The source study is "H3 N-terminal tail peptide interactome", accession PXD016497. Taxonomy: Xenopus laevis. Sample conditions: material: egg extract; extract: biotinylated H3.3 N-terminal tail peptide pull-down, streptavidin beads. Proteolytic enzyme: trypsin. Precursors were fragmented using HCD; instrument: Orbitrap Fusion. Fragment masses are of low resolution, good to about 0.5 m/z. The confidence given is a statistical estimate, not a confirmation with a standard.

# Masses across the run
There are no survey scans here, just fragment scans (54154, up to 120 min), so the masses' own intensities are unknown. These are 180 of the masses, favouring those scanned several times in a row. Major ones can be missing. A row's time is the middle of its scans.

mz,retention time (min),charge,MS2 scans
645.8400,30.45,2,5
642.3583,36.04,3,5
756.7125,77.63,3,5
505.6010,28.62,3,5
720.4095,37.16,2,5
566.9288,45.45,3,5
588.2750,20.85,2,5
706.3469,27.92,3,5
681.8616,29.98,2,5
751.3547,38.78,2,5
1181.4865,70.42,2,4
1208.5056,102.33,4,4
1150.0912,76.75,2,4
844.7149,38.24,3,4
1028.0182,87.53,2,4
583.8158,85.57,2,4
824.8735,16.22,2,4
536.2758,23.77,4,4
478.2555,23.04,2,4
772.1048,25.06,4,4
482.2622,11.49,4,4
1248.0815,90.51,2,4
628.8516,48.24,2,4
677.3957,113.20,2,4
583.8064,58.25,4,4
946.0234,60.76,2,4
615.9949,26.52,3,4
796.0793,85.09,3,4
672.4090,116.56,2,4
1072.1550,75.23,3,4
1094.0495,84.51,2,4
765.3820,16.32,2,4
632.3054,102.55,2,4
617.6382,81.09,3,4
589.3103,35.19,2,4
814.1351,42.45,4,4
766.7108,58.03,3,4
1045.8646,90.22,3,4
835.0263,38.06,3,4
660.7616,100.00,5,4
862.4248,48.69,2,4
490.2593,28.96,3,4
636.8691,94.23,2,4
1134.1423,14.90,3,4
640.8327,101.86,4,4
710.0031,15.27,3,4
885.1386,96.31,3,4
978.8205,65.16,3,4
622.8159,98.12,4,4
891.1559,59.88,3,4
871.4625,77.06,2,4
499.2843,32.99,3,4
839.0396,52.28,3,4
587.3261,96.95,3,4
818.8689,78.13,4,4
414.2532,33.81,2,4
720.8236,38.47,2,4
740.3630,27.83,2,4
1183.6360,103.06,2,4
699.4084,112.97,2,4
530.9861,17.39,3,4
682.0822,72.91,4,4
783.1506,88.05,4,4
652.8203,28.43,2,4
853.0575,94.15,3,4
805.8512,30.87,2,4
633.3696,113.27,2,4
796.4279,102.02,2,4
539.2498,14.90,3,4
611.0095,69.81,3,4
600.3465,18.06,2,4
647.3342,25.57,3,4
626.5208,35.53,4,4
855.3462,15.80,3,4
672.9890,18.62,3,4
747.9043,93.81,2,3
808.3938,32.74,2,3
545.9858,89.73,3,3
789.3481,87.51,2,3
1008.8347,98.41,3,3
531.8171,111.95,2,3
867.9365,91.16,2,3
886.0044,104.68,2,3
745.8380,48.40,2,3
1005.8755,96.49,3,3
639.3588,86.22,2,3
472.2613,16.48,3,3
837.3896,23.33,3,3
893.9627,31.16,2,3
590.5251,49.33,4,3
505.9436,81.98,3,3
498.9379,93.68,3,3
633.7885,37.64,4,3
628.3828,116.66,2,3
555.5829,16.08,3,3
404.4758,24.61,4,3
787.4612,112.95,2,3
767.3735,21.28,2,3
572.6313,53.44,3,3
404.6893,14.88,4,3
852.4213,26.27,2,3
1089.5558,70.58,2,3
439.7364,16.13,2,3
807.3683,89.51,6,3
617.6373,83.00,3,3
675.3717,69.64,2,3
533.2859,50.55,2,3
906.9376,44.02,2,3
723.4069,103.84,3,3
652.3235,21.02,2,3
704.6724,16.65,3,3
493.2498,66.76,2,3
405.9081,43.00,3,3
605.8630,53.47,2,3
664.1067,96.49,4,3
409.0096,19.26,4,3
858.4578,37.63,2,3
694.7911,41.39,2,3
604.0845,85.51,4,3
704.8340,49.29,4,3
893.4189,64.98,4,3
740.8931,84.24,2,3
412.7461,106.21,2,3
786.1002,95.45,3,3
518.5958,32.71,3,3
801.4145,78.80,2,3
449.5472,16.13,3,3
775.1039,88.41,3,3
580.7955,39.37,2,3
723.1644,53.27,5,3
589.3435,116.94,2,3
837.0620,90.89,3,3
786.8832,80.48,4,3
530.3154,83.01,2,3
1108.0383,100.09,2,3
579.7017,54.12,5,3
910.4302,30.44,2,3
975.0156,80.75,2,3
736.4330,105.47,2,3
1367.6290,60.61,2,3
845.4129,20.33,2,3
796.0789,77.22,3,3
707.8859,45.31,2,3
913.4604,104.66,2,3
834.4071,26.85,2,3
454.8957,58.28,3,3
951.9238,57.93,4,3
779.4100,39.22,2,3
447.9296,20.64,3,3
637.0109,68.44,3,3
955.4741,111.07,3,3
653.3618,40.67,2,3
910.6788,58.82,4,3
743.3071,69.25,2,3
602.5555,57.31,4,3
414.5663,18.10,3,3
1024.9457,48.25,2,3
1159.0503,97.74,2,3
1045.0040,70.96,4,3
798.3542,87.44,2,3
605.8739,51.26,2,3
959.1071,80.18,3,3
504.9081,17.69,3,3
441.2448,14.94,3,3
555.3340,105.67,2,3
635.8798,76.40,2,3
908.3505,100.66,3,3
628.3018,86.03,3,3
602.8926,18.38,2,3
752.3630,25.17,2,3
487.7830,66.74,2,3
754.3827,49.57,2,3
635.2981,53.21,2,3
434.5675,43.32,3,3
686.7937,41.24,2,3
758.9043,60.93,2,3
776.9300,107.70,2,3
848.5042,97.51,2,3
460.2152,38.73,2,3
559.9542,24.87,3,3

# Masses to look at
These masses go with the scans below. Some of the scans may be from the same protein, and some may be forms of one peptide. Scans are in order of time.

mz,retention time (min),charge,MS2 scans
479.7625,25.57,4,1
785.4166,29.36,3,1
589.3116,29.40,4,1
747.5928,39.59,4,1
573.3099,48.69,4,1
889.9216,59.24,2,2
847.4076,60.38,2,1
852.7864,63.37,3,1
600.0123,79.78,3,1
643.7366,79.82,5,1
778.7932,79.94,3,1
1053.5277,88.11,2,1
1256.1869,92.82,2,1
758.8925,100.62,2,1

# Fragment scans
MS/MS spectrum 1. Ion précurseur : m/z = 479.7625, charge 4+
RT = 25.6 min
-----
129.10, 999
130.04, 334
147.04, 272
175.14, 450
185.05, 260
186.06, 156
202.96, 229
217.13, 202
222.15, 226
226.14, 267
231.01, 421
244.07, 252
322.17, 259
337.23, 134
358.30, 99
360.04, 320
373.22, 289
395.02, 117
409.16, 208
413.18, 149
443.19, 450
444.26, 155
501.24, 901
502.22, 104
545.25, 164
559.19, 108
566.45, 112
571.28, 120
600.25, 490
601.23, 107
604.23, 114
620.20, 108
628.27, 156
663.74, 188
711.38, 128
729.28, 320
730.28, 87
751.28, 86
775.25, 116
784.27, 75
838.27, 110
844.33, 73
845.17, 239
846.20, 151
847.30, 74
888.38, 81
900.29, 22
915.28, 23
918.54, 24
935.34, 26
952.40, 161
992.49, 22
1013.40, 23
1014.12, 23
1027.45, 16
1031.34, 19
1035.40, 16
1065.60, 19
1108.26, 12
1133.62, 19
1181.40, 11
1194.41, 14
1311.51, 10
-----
Match: KDGEEPKPFLFGKPGAAK (firm)
Annotated peaks: 147.04 y1+; 443.19 y5+; 222.15 y5++; 628.27 y7+; 775.25 y8+; 888.38 y9+; 1035.40 y10+; 244.07 b2+; 559.19 b5+; 784.27 b7+; 129.10 y1-H2O+; 226.14 b2-H2O+; 413.18 b4-NH3+; 571.28 y6+ or b10++; 444.26 y5+ isotope

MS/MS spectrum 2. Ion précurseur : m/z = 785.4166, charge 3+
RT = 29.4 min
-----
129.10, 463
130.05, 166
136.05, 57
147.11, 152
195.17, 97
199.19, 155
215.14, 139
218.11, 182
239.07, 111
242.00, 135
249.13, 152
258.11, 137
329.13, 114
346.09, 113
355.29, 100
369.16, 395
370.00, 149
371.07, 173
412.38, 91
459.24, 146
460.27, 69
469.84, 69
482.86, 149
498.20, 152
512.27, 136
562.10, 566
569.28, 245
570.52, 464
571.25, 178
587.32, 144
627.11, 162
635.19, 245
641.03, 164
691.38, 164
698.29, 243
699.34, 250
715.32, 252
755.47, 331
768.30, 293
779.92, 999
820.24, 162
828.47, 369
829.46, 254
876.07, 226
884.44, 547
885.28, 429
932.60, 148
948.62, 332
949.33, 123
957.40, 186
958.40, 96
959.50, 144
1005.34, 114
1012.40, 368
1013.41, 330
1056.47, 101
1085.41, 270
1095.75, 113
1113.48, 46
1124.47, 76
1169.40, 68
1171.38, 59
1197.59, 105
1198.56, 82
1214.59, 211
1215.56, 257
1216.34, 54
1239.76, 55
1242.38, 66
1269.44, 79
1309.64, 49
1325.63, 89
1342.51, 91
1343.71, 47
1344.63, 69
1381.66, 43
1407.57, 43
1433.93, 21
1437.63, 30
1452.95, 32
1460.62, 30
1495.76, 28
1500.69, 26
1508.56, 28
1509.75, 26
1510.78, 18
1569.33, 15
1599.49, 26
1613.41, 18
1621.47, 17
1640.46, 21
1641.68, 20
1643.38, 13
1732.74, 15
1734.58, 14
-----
Match: ILREENEKQEQELQQLQAK (firm)
Annotated peaks: 147.11 y1+; 218.11 y2+; 346.09 y3+; 459.24 y4+; 587.32 y5+; 715.32 y6+; 828.47 y7+; 957.40 y8+; 1085.41 y9+; 1214.59 y10+; 1342.51 y11+; 512.27 b4+; 755.47 b6+; 1012.40 b8+; 570.52 b9++; 1269.44 b10+; 635.19 b10++; 699.34 b11++; 820.24 b13++; 948.62 b15++; 1005.34 b16++; 129.10 y1-H2O+; 329.13 y3-NH3+; 569.28 y5-H2O+; 698.29 y6-NH3+; 1197.59 y10-NH3+; 1325.63 y11-NH3+; 1508.56 b12-H2O+; 1095.75 b18-H2O++; 199.19 a2+; 355.29 a3+; 884.44 b7+ or b14++; 829.46 y7+ isotope; 958.40 y8+ isotope; 1198.56 y10-NH3+ isotope; 1343.71 y11+ isotope; 1509.75 b12-H2O+ isotope

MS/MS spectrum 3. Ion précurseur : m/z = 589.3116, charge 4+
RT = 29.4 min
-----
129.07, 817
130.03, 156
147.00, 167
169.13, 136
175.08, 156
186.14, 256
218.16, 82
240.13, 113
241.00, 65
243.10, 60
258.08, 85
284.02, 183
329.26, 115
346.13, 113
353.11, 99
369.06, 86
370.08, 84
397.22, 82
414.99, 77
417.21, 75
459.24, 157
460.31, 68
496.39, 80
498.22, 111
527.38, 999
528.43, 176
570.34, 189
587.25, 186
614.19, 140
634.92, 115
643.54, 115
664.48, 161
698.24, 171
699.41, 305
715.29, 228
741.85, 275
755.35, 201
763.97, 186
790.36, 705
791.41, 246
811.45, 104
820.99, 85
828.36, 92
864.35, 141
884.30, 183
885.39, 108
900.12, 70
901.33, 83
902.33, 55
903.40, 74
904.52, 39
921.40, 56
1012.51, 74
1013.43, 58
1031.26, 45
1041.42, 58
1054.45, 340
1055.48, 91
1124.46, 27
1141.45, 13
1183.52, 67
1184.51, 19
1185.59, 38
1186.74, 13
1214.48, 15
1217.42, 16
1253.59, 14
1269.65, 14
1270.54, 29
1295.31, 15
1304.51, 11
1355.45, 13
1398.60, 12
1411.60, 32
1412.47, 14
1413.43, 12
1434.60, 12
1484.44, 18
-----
Same neutral mass as scan 2, at another charge and at about the same time. The peaks in common include that scan's y1+, y2+, y3+, y4+, y5+, y6+, y7+ and y10+.
Match: ILREENEKQEQELQQLQAK (firm)
Annotated peaks: 147.00 y1+; 218.16 y2+; 346.13 y3+; 459.24 y4+; 587.25 y5+; 715.29 y6+; 828.36 y7+; 1214.48 y10+; 755.35 b6+; 1012.51 b8+; 1269.65 b10+; 699.41 b11++; 763.97 b12++; 129.07 y1-H2O+; 698.24 y6-NH3+; 811.45 b13-H2O++ or y7-NH3+; 884.30 b7+ or b14++; 1013.43 b8+ isotope

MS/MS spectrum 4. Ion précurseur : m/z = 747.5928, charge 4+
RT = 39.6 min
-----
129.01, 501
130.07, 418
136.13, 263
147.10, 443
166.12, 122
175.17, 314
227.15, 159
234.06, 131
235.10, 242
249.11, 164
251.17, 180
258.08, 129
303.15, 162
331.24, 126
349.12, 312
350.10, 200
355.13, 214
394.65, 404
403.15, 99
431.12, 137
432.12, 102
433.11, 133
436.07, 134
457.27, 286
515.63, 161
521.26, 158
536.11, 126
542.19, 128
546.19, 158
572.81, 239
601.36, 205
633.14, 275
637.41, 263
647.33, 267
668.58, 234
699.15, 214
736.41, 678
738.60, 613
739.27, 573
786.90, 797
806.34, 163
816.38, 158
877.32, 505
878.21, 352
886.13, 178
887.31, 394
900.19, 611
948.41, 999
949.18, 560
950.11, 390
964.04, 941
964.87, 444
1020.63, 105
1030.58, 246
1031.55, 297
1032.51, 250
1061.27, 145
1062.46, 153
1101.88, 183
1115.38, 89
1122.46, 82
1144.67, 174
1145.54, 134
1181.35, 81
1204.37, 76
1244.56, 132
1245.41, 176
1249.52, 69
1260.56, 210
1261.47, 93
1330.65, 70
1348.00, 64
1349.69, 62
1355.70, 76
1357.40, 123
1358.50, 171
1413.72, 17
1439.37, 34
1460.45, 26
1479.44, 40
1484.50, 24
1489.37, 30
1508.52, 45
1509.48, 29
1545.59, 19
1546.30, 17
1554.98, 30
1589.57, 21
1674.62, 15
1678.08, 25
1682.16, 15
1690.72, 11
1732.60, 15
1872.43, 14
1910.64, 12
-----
Match: RPREEEEDSTIETPEQIADDTDQQR (firm)
Annotated peaks: 175.17 y1+; 303.15 y2+; 431.12 y3+; 546.19 y4+; 647.33 y5+; 877.32 y7+; 948.41 y8+; 1061.27 y9+; 1031.55 y18++; 668.58 b5+; 736.41 b12++; 786.90 b13++; 900.19 b15++; 964.04 b16++; 1020.63 b17++; 129.01 a1+; 521.26 b4-H2O+ or b8++; 878.21 y7+ isotope

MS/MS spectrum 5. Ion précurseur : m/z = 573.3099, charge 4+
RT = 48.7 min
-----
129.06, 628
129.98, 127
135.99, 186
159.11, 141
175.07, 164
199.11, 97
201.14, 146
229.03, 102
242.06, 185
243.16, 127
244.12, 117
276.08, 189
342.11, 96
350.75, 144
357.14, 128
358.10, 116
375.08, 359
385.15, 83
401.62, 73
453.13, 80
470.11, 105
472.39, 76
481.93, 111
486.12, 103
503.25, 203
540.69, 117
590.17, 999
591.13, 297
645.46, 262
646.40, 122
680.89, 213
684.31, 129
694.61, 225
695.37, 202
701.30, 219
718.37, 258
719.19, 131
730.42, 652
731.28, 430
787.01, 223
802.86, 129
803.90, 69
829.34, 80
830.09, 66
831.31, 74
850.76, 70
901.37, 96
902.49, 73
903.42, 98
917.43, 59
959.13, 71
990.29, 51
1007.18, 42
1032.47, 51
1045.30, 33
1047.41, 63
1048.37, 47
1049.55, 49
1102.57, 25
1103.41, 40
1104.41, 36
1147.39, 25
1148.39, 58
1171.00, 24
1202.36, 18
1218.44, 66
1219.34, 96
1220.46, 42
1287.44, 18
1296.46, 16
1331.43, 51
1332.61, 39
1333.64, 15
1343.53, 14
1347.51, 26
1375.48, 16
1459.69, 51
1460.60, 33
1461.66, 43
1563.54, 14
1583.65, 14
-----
Match: IKDLEASNDRFVALQSQVTR (firm)
Annotated peaks: 175.07 y1+; 276.08 y2+; 375.08 y3+; 503.25 y4+; 590.17 y5+; 718.37 y6+; 831.31 y7+; 242.06 b2+; 357.14 b3+; 470.11 b4+; 694.61 b12++; 1459.69 b13+; 730.42 b13++; 787.01 b14++; 850.76 b15++; 486.12 y4-NH3+; 453.13 b4-NH3+; 1049.55 b19-H2O++; 645.46 b11++ or y17+++; 701.30 y6-NH3+ or y12-H2O++; 591.13 y5+ isotope; 719.19 y6+ isotope; 1460.60 b13+ isotope

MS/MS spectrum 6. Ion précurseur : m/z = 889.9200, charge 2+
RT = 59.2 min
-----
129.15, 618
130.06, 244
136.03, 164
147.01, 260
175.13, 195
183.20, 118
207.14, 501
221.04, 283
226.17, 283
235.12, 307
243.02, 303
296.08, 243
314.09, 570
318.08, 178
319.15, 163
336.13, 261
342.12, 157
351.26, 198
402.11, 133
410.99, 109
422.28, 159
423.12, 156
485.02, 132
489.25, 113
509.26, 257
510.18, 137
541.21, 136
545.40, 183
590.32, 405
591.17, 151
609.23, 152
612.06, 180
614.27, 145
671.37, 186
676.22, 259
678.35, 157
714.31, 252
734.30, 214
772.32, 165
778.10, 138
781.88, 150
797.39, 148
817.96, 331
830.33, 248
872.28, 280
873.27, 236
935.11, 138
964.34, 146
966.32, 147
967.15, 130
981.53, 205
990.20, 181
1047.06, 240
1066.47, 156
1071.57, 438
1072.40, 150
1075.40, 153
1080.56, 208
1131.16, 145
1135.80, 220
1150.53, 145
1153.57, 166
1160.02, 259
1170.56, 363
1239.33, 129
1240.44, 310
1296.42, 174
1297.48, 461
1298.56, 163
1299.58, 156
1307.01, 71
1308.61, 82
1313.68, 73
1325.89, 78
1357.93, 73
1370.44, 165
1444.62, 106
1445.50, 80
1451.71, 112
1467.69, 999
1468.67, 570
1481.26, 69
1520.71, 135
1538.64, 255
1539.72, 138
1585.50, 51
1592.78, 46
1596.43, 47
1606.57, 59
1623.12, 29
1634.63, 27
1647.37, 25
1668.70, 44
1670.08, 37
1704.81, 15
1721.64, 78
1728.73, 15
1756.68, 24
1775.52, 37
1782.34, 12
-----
Match: SFTFGSSTNNQVSAGFK (firm)
Annotated peaks: 147.01 y1+; 351.26 y3+; 422.28 y4+; 509.26 y5+; 964.34 y9+; 235.12 b2+; 336.13 b3+; 714.31 b7+; 129.15 y1-H2O+; 590.32 y6-H2O+; 318.08 b3-H2O+; 609.23 b6-H2O+; 797.39 b8-H2O+; 1153.57 b11-H2O+; 1467.69 b15-H2O+; 207.14 a2+; 591.17 y6-H2O+ isotope; 1468.67 b15-H2O+ isotope

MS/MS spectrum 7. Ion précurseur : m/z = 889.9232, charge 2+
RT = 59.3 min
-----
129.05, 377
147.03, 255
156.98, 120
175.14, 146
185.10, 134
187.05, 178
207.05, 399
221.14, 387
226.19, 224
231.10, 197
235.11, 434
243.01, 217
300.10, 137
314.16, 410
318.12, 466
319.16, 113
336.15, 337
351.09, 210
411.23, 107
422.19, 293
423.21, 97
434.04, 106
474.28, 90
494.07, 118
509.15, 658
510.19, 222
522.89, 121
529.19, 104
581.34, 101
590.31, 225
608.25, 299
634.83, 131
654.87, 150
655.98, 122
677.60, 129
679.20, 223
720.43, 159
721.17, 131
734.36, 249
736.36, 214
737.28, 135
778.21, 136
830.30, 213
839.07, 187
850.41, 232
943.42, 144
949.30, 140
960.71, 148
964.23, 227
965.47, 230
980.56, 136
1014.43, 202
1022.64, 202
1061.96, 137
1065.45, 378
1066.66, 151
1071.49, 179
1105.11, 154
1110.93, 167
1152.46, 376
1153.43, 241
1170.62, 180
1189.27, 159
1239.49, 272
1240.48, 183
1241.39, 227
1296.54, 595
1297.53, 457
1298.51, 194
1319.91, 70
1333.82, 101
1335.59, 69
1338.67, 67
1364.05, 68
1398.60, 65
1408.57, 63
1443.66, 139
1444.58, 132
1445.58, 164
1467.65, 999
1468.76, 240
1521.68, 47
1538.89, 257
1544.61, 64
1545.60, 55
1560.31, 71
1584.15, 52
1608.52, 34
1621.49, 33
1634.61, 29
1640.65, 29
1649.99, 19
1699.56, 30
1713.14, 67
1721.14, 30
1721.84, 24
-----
The same precursor as scan 6 and at about the same time. Recurring here: that scan's b2+, b3+, y1+, y3+, y4+ and y5+.
Match: SFTFGSSTNNQVSAGFK (firm)
Annotated peaks: 147.03 y1+; 351.09 y3+; 422.19 y4+; 509.15 y5+; 608.25 y6+; 736.36 y7+; 850.41 y8+; 1065.45 y10+; 1152.46 y11+; 1239.49 y12+; 1296.54 y13+; 1443.66 y14+; 1544.61 y15+; 235.11 b2+; 336.15 b3+; 129.05 y1-H2O+; 590.31 y6-H2O+; 318.12 b3-H2O+; 1467.65 b15-H2O+; 207.05 a2+; 423.21 y4+ isotope; 510.19 y5+ isotope; 1240.48 y12+ isotope; 1297.53 y13+ isotope; 1444.58 y14+ isotope; 1468.76 b15-H2O+ isotope; 1545.60 y15+ isotope

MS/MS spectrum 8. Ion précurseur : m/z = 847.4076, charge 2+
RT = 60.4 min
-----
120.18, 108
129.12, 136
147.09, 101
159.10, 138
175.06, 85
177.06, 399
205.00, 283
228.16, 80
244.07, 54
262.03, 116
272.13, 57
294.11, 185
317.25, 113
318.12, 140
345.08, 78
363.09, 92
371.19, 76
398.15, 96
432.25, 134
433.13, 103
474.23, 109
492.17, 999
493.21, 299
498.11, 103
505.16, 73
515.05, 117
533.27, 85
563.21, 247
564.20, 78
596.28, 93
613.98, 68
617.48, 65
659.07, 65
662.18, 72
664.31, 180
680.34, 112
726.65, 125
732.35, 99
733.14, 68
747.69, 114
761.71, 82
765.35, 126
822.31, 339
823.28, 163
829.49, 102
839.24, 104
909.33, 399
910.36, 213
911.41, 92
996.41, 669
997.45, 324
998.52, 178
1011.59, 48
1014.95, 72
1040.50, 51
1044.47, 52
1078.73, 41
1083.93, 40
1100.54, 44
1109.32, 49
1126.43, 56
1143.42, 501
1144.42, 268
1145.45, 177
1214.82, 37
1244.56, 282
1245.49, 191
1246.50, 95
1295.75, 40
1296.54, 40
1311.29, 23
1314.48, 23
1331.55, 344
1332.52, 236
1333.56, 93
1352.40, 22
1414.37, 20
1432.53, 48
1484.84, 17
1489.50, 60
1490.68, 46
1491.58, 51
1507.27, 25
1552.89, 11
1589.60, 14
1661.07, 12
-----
Match: GFGTSTFSSGTTAPTFK (firm)
Annotated peaks: 147.09 y1+; 294.11 y2+; 492.17 y4+; 563.21 y5+; 664.31 y6+; 765.35 y7+; 822.31 y8+; 909.33 y9+; 996.41 y10+; 1143.42 y11+; 1244.56 y12+; 1331.55 y13+; 1432.53 y14+; 1489.50 y15+; 205.00 b2+; 262.03 b3+; 363.09 b4+; 474.23 y4-H2O+; 1126.43 y11-NH3+; 1314.48 y13-NH3+; 244.07 b3-H2O+; 345.08 b4-H2O+; 432.25 b5-H2O+; 533.27 b6-H2O+; 680.34 b7-H2O+; 177.06 a2+; 120.18 F immonium; 493.21 y4+ isotope; 564.20 y5+ isotope; 823.28 y8+ isotope; 910.36 y9+ isotope; 997.45 y10+ isotope; 1144.42 y11+ isotope; 1245.49 y12+ isotope; 1332.52 y13+ isotope; 1490.68 y15+ isotope

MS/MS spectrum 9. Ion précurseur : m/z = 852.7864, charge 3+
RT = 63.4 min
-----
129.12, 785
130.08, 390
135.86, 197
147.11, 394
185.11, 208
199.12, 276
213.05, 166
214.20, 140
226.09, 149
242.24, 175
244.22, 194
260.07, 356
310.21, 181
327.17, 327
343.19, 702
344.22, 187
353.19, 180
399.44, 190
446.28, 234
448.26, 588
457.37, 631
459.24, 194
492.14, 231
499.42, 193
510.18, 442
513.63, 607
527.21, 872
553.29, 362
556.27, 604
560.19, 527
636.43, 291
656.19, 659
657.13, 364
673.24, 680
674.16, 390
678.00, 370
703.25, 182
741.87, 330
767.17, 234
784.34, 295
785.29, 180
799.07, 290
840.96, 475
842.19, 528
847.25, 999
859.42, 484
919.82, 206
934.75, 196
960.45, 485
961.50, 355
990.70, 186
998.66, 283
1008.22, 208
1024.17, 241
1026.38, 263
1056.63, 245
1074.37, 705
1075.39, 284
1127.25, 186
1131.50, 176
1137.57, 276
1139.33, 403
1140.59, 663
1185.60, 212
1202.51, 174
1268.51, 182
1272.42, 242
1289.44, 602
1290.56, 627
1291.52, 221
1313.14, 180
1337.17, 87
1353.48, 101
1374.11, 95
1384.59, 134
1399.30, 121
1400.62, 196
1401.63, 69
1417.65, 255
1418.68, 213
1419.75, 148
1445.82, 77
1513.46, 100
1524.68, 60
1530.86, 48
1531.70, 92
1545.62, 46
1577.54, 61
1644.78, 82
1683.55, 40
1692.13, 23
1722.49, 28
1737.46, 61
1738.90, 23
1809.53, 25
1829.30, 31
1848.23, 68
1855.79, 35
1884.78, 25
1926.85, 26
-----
Match: RLEQEKELLQSQNTWLNGELK (firm)
Annotated peaks: 147.11 y1+; 260.07 y2+; 446.28 y4+; 560.19 y5+; 673.24 y6+; 859.42 y7+; 960.45 y8+; 1074.37 y9+; 1202.51 y10+; 1289.44 y11+; 1417.65 y12+; 1530.86 y13+; 135.86 b2++; 527.21 b4+; 656.19 b5+; 784.34 b6+; 457.37 b7++; 1026.38 b8+; 513.63 b8++; 1139.33 b9+; 678.00 b11++; 741.87 b12++; 799.07 b13++; 636.43 y11-H2O++; 510.18 b4-NH3+; 767.17 b6-NH3+; 129.12 a1+ or y1-H2O+; 657.13 b5+ isotope; 674.16 y6+ isotope; 785.29 b6+ isotope; 961.50 y8+ isotope; 1075.39 y9+ isotope; 1418.68 y12+ isotope

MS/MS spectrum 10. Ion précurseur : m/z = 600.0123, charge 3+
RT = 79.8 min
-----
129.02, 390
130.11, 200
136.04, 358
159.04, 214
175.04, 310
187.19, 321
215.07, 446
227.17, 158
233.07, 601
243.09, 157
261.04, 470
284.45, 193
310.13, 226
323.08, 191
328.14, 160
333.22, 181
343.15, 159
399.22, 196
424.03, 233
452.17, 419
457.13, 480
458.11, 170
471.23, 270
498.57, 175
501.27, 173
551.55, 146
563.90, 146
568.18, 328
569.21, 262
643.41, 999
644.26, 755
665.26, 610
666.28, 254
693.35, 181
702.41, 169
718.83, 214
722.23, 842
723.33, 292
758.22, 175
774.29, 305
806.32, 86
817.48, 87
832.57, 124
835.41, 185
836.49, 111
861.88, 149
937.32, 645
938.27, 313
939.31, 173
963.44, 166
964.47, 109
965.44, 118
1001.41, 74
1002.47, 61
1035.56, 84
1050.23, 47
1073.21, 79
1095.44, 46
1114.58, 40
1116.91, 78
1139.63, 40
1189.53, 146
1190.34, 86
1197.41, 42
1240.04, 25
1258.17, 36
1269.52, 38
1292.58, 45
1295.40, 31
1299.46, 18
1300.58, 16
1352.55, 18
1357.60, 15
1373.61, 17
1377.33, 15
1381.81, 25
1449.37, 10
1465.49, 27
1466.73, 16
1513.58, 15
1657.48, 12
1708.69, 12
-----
Match: LTILAPPQELGPPPAQR (firm)
Annotated peaks: 175.04 y1+; 471.23 y4+; 568.18 y5+; 665.26 y6+; 333.22 y6++; 722.23 y7+; 835.41 y8+; 1189.53 y11+; 1357.60 y13+; 215.07 b2+; 328.14 b3+; 963.44 b9+; 1269.52 y12-NH3+; 310.13 b3-H2O+; 187.19 a2+; 666.28 y6+ isotope; 723.33 y7+ isotope; 836.49 y8+ isotope; 1190.34 y11+ isotope

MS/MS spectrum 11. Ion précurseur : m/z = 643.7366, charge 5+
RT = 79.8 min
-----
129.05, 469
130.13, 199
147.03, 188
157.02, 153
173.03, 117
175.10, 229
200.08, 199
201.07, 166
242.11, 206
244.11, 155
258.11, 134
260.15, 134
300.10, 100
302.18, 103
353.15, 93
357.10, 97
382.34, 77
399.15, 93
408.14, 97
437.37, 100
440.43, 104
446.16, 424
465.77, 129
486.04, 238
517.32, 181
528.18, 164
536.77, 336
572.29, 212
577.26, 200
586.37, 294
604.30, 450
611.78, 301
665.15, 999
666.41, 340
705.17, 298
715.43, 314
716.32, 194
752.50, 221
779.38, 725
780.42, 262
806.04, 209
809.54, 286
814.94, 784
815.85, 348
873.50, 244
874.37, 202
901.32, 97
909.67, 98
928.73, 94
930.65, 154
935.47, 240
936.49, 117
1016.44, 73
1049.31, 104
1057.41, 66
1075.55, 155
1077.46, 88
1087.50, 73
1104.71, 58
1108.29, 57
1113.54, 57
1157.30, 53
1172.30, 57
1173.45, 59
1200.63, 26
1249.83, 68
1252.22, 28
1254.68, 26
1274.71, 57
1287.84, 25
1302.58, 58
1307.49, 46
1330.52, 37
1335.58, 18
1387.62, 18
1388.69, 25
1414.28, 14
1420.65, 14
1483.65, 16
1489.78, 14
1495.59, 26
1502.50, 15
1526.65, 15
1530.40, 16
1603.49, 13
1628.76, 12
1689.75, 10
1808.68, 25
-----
Match: YERELMLHAADVEALQAAKEQLTSASAIR (firm)
Annotated peaks: 175.10 y1+; 446.16 y4+; 517.32 y5+; 604.30 y6+; 353.15 y7++; 1075.55 y10+; 1274.71 y12+; 147.03 b2++; 536.77 b8++; 572.29 b9++; 665.15 b11++; 779.38 b13++; 1628.76 b14+; 814.94 b14++; 157.02 y1-H2O+; 586.37 y6-H2O+; 1057.41 y10-H2O+; 806.04 b14-H2O++; 935.47 b7+ or b16++

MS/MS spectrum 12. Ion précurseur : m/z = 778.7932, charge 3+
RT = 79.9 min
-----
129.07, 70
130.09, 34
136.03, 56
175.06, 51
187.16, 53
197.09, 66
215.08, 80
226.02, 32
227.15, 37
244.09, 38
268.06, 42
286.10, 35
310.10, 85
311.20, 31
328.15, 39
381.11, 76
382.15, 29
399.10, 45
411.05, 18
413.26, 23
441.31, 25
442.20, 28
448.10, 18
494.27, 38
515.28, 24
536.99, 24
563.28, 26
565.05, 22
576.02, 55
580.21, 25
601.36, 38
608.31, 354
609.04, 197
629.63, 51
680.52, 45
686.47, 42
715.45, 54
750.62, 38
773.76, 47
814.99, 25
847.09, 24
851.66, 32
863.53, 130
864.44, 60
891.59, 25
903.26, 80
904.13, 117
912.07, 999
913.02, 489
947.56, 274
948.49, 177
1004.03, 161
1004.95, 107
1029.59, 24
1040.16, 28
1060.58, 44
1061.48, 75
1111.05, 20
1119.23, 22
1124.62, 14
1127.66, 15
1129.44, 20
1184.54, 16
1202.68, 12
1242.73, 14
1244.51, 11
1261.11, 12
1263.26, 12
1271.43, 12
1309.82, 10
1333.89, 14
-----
Compared with scan 10, the neutral mass is about 536.34 Da heavier. Shared peaks include scan 10's b2+ and y1+. Shifted by that mass, divided by the ion's charge: that scan's y6++ to 601.36 (y11++ here).
Match: LTILAPPQELGPPPAQRIPVAR (firm)
Annotated peaks: 175.06 y1+; 442.20 y4+; 601.36 y11++; 686.47 y13++; 814.99 y15++; 863.53 y16++; 912.07 y17++; 608.31 y17+++; 1004.03 y19++; 1060.58 y20++; 1111.05 y21++; 215.08 b2+; 441.31 b4+; 903.26 y17-H2O++; 197.09 b2-H2O+; 310.10 b3-H2O+; 494.27 b5-H2O+; 187.16 a2+

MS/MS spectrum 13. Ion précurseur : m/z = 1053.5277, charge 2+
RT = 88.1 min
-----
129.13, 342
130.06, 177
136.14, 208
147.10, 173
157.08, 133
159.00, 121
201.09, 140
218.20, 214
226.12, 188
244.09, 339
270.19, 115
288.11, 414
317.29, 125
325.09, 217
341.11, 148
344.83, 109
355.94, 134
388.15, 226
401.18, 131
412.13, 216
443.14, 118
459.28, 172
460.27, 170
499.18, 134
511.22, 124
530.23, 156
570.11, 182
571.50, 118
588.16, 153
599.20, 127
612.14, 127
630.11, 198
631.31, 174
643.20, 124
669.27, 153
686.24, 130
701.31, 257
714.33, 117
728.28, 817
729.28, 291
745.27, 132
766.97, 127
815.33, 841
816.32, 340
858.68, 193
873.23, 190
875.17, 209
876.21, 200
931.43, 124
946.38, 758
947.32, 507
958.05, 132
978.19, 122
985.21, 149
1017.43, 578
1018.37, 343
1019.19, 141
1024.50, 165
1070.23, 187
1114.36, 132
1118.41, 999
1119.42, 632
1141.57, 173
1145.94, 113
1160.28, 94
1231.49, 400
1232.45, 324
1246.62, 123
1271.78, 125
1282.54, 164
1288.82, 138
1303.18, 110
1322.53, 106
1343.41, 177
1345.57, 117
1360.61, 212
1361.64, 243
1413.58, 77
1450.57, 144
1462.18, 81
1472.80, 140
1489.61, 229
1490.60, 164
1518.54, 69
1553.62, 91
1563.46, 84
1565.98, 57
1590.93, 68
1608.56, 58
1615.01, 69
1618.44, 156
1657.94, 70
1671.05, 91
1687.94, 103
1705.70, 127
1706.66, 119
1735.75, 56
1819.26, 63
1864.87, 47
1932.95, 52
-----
Match: GVMLSEEELTAMSPTAAAVAK (firm)
Annotated peaks: 147.10 y1+; 388.15 y4+; 459.28 y5+; 530.23 y6+; 728.28 y8+; 815.33 y9+; 946.38 y10+; 1017.43 y11+; 1118.41 y12+; 1231.49 y13+; 1360.61 y14+; 1489.61 y15+; 745.27 y15++; 1705.70 y17+; 157.08 b2+; 288.11 b3+; 401.18 b4+; 875.17 b8+; 1160.28 b11+; 1932.95 y19-NH3+; 599.20 b6-H2O+; 129.13 a2+ or y1-H2O+; 729.28 y8+ isotope; 816.32 y9+ isotope; 947.32 y10+ isotope; 1018.37 y11+ isotope; 1119.42 y12+ isotope; 1232.45 y13+ isotope; 1490.60 y15+ isotope; 1706.66 y17+ isotope

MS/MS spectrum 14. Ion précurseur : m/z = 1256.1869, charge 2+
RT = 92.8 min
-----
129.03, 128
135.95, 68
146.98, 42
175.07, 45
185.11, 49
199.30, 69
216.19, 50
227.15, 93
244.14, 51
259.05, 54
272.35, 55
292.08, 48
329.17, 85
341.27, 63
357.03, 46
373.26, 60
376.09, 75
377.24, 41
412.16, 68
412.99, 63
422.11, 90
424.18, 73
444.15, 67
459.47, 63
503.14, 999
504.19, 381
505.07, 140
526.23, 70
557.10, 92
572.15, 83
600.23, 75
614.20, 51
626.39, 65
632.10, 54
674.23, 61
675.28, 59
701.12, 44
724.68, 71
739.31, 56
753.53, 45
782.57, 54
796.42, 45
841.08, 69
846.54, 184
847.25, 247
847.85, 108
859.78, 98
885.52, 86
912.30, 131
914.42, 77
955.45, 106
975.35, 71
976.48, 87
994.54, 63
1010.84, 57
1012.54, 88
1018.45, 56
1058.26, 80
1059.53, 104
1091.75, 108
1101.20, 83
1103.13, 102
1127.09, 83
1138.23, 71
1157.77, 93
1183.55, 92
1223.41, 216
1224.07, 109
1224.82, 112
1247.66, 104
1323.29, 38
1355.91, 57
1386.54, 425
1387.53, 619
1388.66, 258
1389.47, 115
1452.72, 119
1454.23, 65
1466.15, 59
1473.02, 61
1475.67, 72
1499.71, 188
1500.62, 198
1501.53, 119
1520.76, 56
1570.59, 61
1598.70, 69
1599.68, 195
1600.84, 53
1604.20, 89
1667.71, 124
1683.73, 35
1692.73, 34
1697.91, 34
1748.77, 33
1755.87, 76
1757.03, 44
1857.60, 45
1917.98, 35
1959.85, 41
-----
Match: ILLSQTTGVVLPAQDETALTSTPR (good)
Annotated peaks: 175.07 y1+; 373.26 y3+; 674.23 y6+; 846.54 y8+; 975.35 y9+; 1386.54 y13+; 1499.71 y14+; 1598.70 y15+; 1697.91 y16+; 227.15 b2+; 1012.54 b10+; 739.31 b7-H2O+; 796.42 b8-H2O+; 994.54 b10-H2O+; 1748.77 b17-H2O+; 199.30 a2+; 885.52 a9+; 1500.62 y14+ isotope

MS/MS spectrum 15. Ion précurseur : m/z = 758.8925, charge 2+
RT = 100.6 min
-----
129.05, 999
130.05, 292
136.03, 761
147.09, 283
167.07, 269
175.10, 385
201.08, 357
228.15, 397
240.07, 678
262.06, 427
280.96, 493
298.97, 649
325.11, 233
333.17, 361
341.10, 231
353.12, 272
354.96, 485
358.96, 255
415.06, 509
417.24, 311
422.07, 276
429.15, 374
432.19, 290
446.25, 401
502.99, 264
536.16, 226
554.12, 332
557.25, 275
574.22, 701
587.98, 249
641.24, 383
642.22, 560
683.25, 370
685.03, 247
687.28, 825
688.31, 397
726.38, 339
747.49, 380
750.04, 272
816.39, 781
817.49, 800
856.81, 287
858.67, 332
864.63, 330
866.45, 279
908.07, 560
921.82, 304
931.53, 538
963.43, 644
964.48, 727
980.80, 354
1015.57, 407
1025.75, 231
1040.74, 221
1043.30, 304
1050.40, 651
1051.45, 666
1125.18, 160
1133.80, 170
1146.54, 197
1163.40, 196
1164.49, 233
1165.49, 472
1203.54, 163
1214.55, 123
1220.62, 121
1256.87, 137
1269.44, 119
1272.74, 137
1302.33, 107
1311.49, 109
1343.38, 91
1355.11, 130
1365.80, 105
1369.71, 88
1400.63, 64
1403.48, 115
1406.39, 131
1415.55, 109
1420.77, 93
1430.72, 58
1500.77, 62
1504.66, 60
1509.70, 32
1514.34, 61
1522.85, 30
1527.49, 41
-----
Match: (-17.03)-QQLNSFELQLASR (firm)
Annotated peaks: 175.10 y1+; 262.06 y2+; 333.17 y3+; 446.25 y4+; 574.22 y5+; 687.28 y6+; 816.39 y7+; 963.43 y8+; 1050.40 y9+; 1164.49 y10+; 240.07 b2+; 353.12 b3+; 554.12 b5+; 557.25 y5-NH3+; 1146.54 y10-H2O+; 536.16 b5-H2O+; 683.25 b6-H2O+; 325.11 a3+; 750.04 p-H2O++; 688.31 y6+ isotope

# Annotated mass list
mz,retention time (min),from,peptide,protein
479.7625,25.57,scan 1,KDGEEPKPFLFGKPGAAK,nup153.S
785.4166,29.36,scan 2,ILREENEKQEQELQQLQAK,Nucleoprotein TPR (A0A974D021)
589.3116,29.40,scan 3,ILREENEKQEQELQQLQAK,Nucleoprotein TPR (A0A974D021)
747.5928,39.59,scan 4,RPREEEEDSTIETPEQIADDTDQQR,Nucleoprotein TPR (A0A974D021)
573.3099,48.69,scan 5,IKDLEASNDRFVALQSQVTR,Nucleoprotein TPR (A0A974D021)
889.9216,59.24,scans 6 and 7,SFTFGSSTNNQVSAGFK,nup153.S
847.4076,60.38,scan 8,GFGTSTFSSGTTAPTFK,nup153.S
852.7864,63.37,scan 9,RLEQEKELLQSQNTWLNGELK,Nucleoprotein TPR (A0A974D021)
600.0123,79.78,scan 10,LTILAPPQELGPPPAQR,Nucleoprotein TPR (A0A974D021)
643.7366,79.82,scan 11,YERELMLHAADVEALQAAKEQLTSASAIR,Nucleoprotein TPR (A0A974D021)
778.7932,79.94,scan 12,LTILAPPQELGPPPAQRIPVAR,Nucleoprotein TPR (A0A974D021)
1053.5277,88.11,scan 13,GVMLSEEELTAMSPTAAAVAK,Nucleoprotein TPR (A0A974D021)
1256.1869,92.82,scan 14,ILLSQTTGVVLPAQDETALTSTPR,Nucleoprotein TPR (A0A974D021)
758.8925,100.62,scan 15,(-17.03)-QQLNSFELQLASR,Nucleoprotein TPR (A0A974D021)

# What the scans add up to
- Scans 1, 6, 7 and 8: 3 peptides of Nuclear pore complex protein Nup153 (nup153.S, A0A1L8FSD4). These scans cover residues 932-948, 999-1015 and 1124-1141 of its 1585 residues.
- Scans 2, 3, 4, 5, 9, 10, 11, 12, 13, 14 and 15: 10 peptides of Nucleoprotein TPR (XELAEV_18025631mg, A0A974D021). These scans cover residues 96-115, 182-202, 367-387, 615-638, 904-916, 1081-1109, 1274-1292, 1814-1838 and 2052-2073 of its 2321 residues.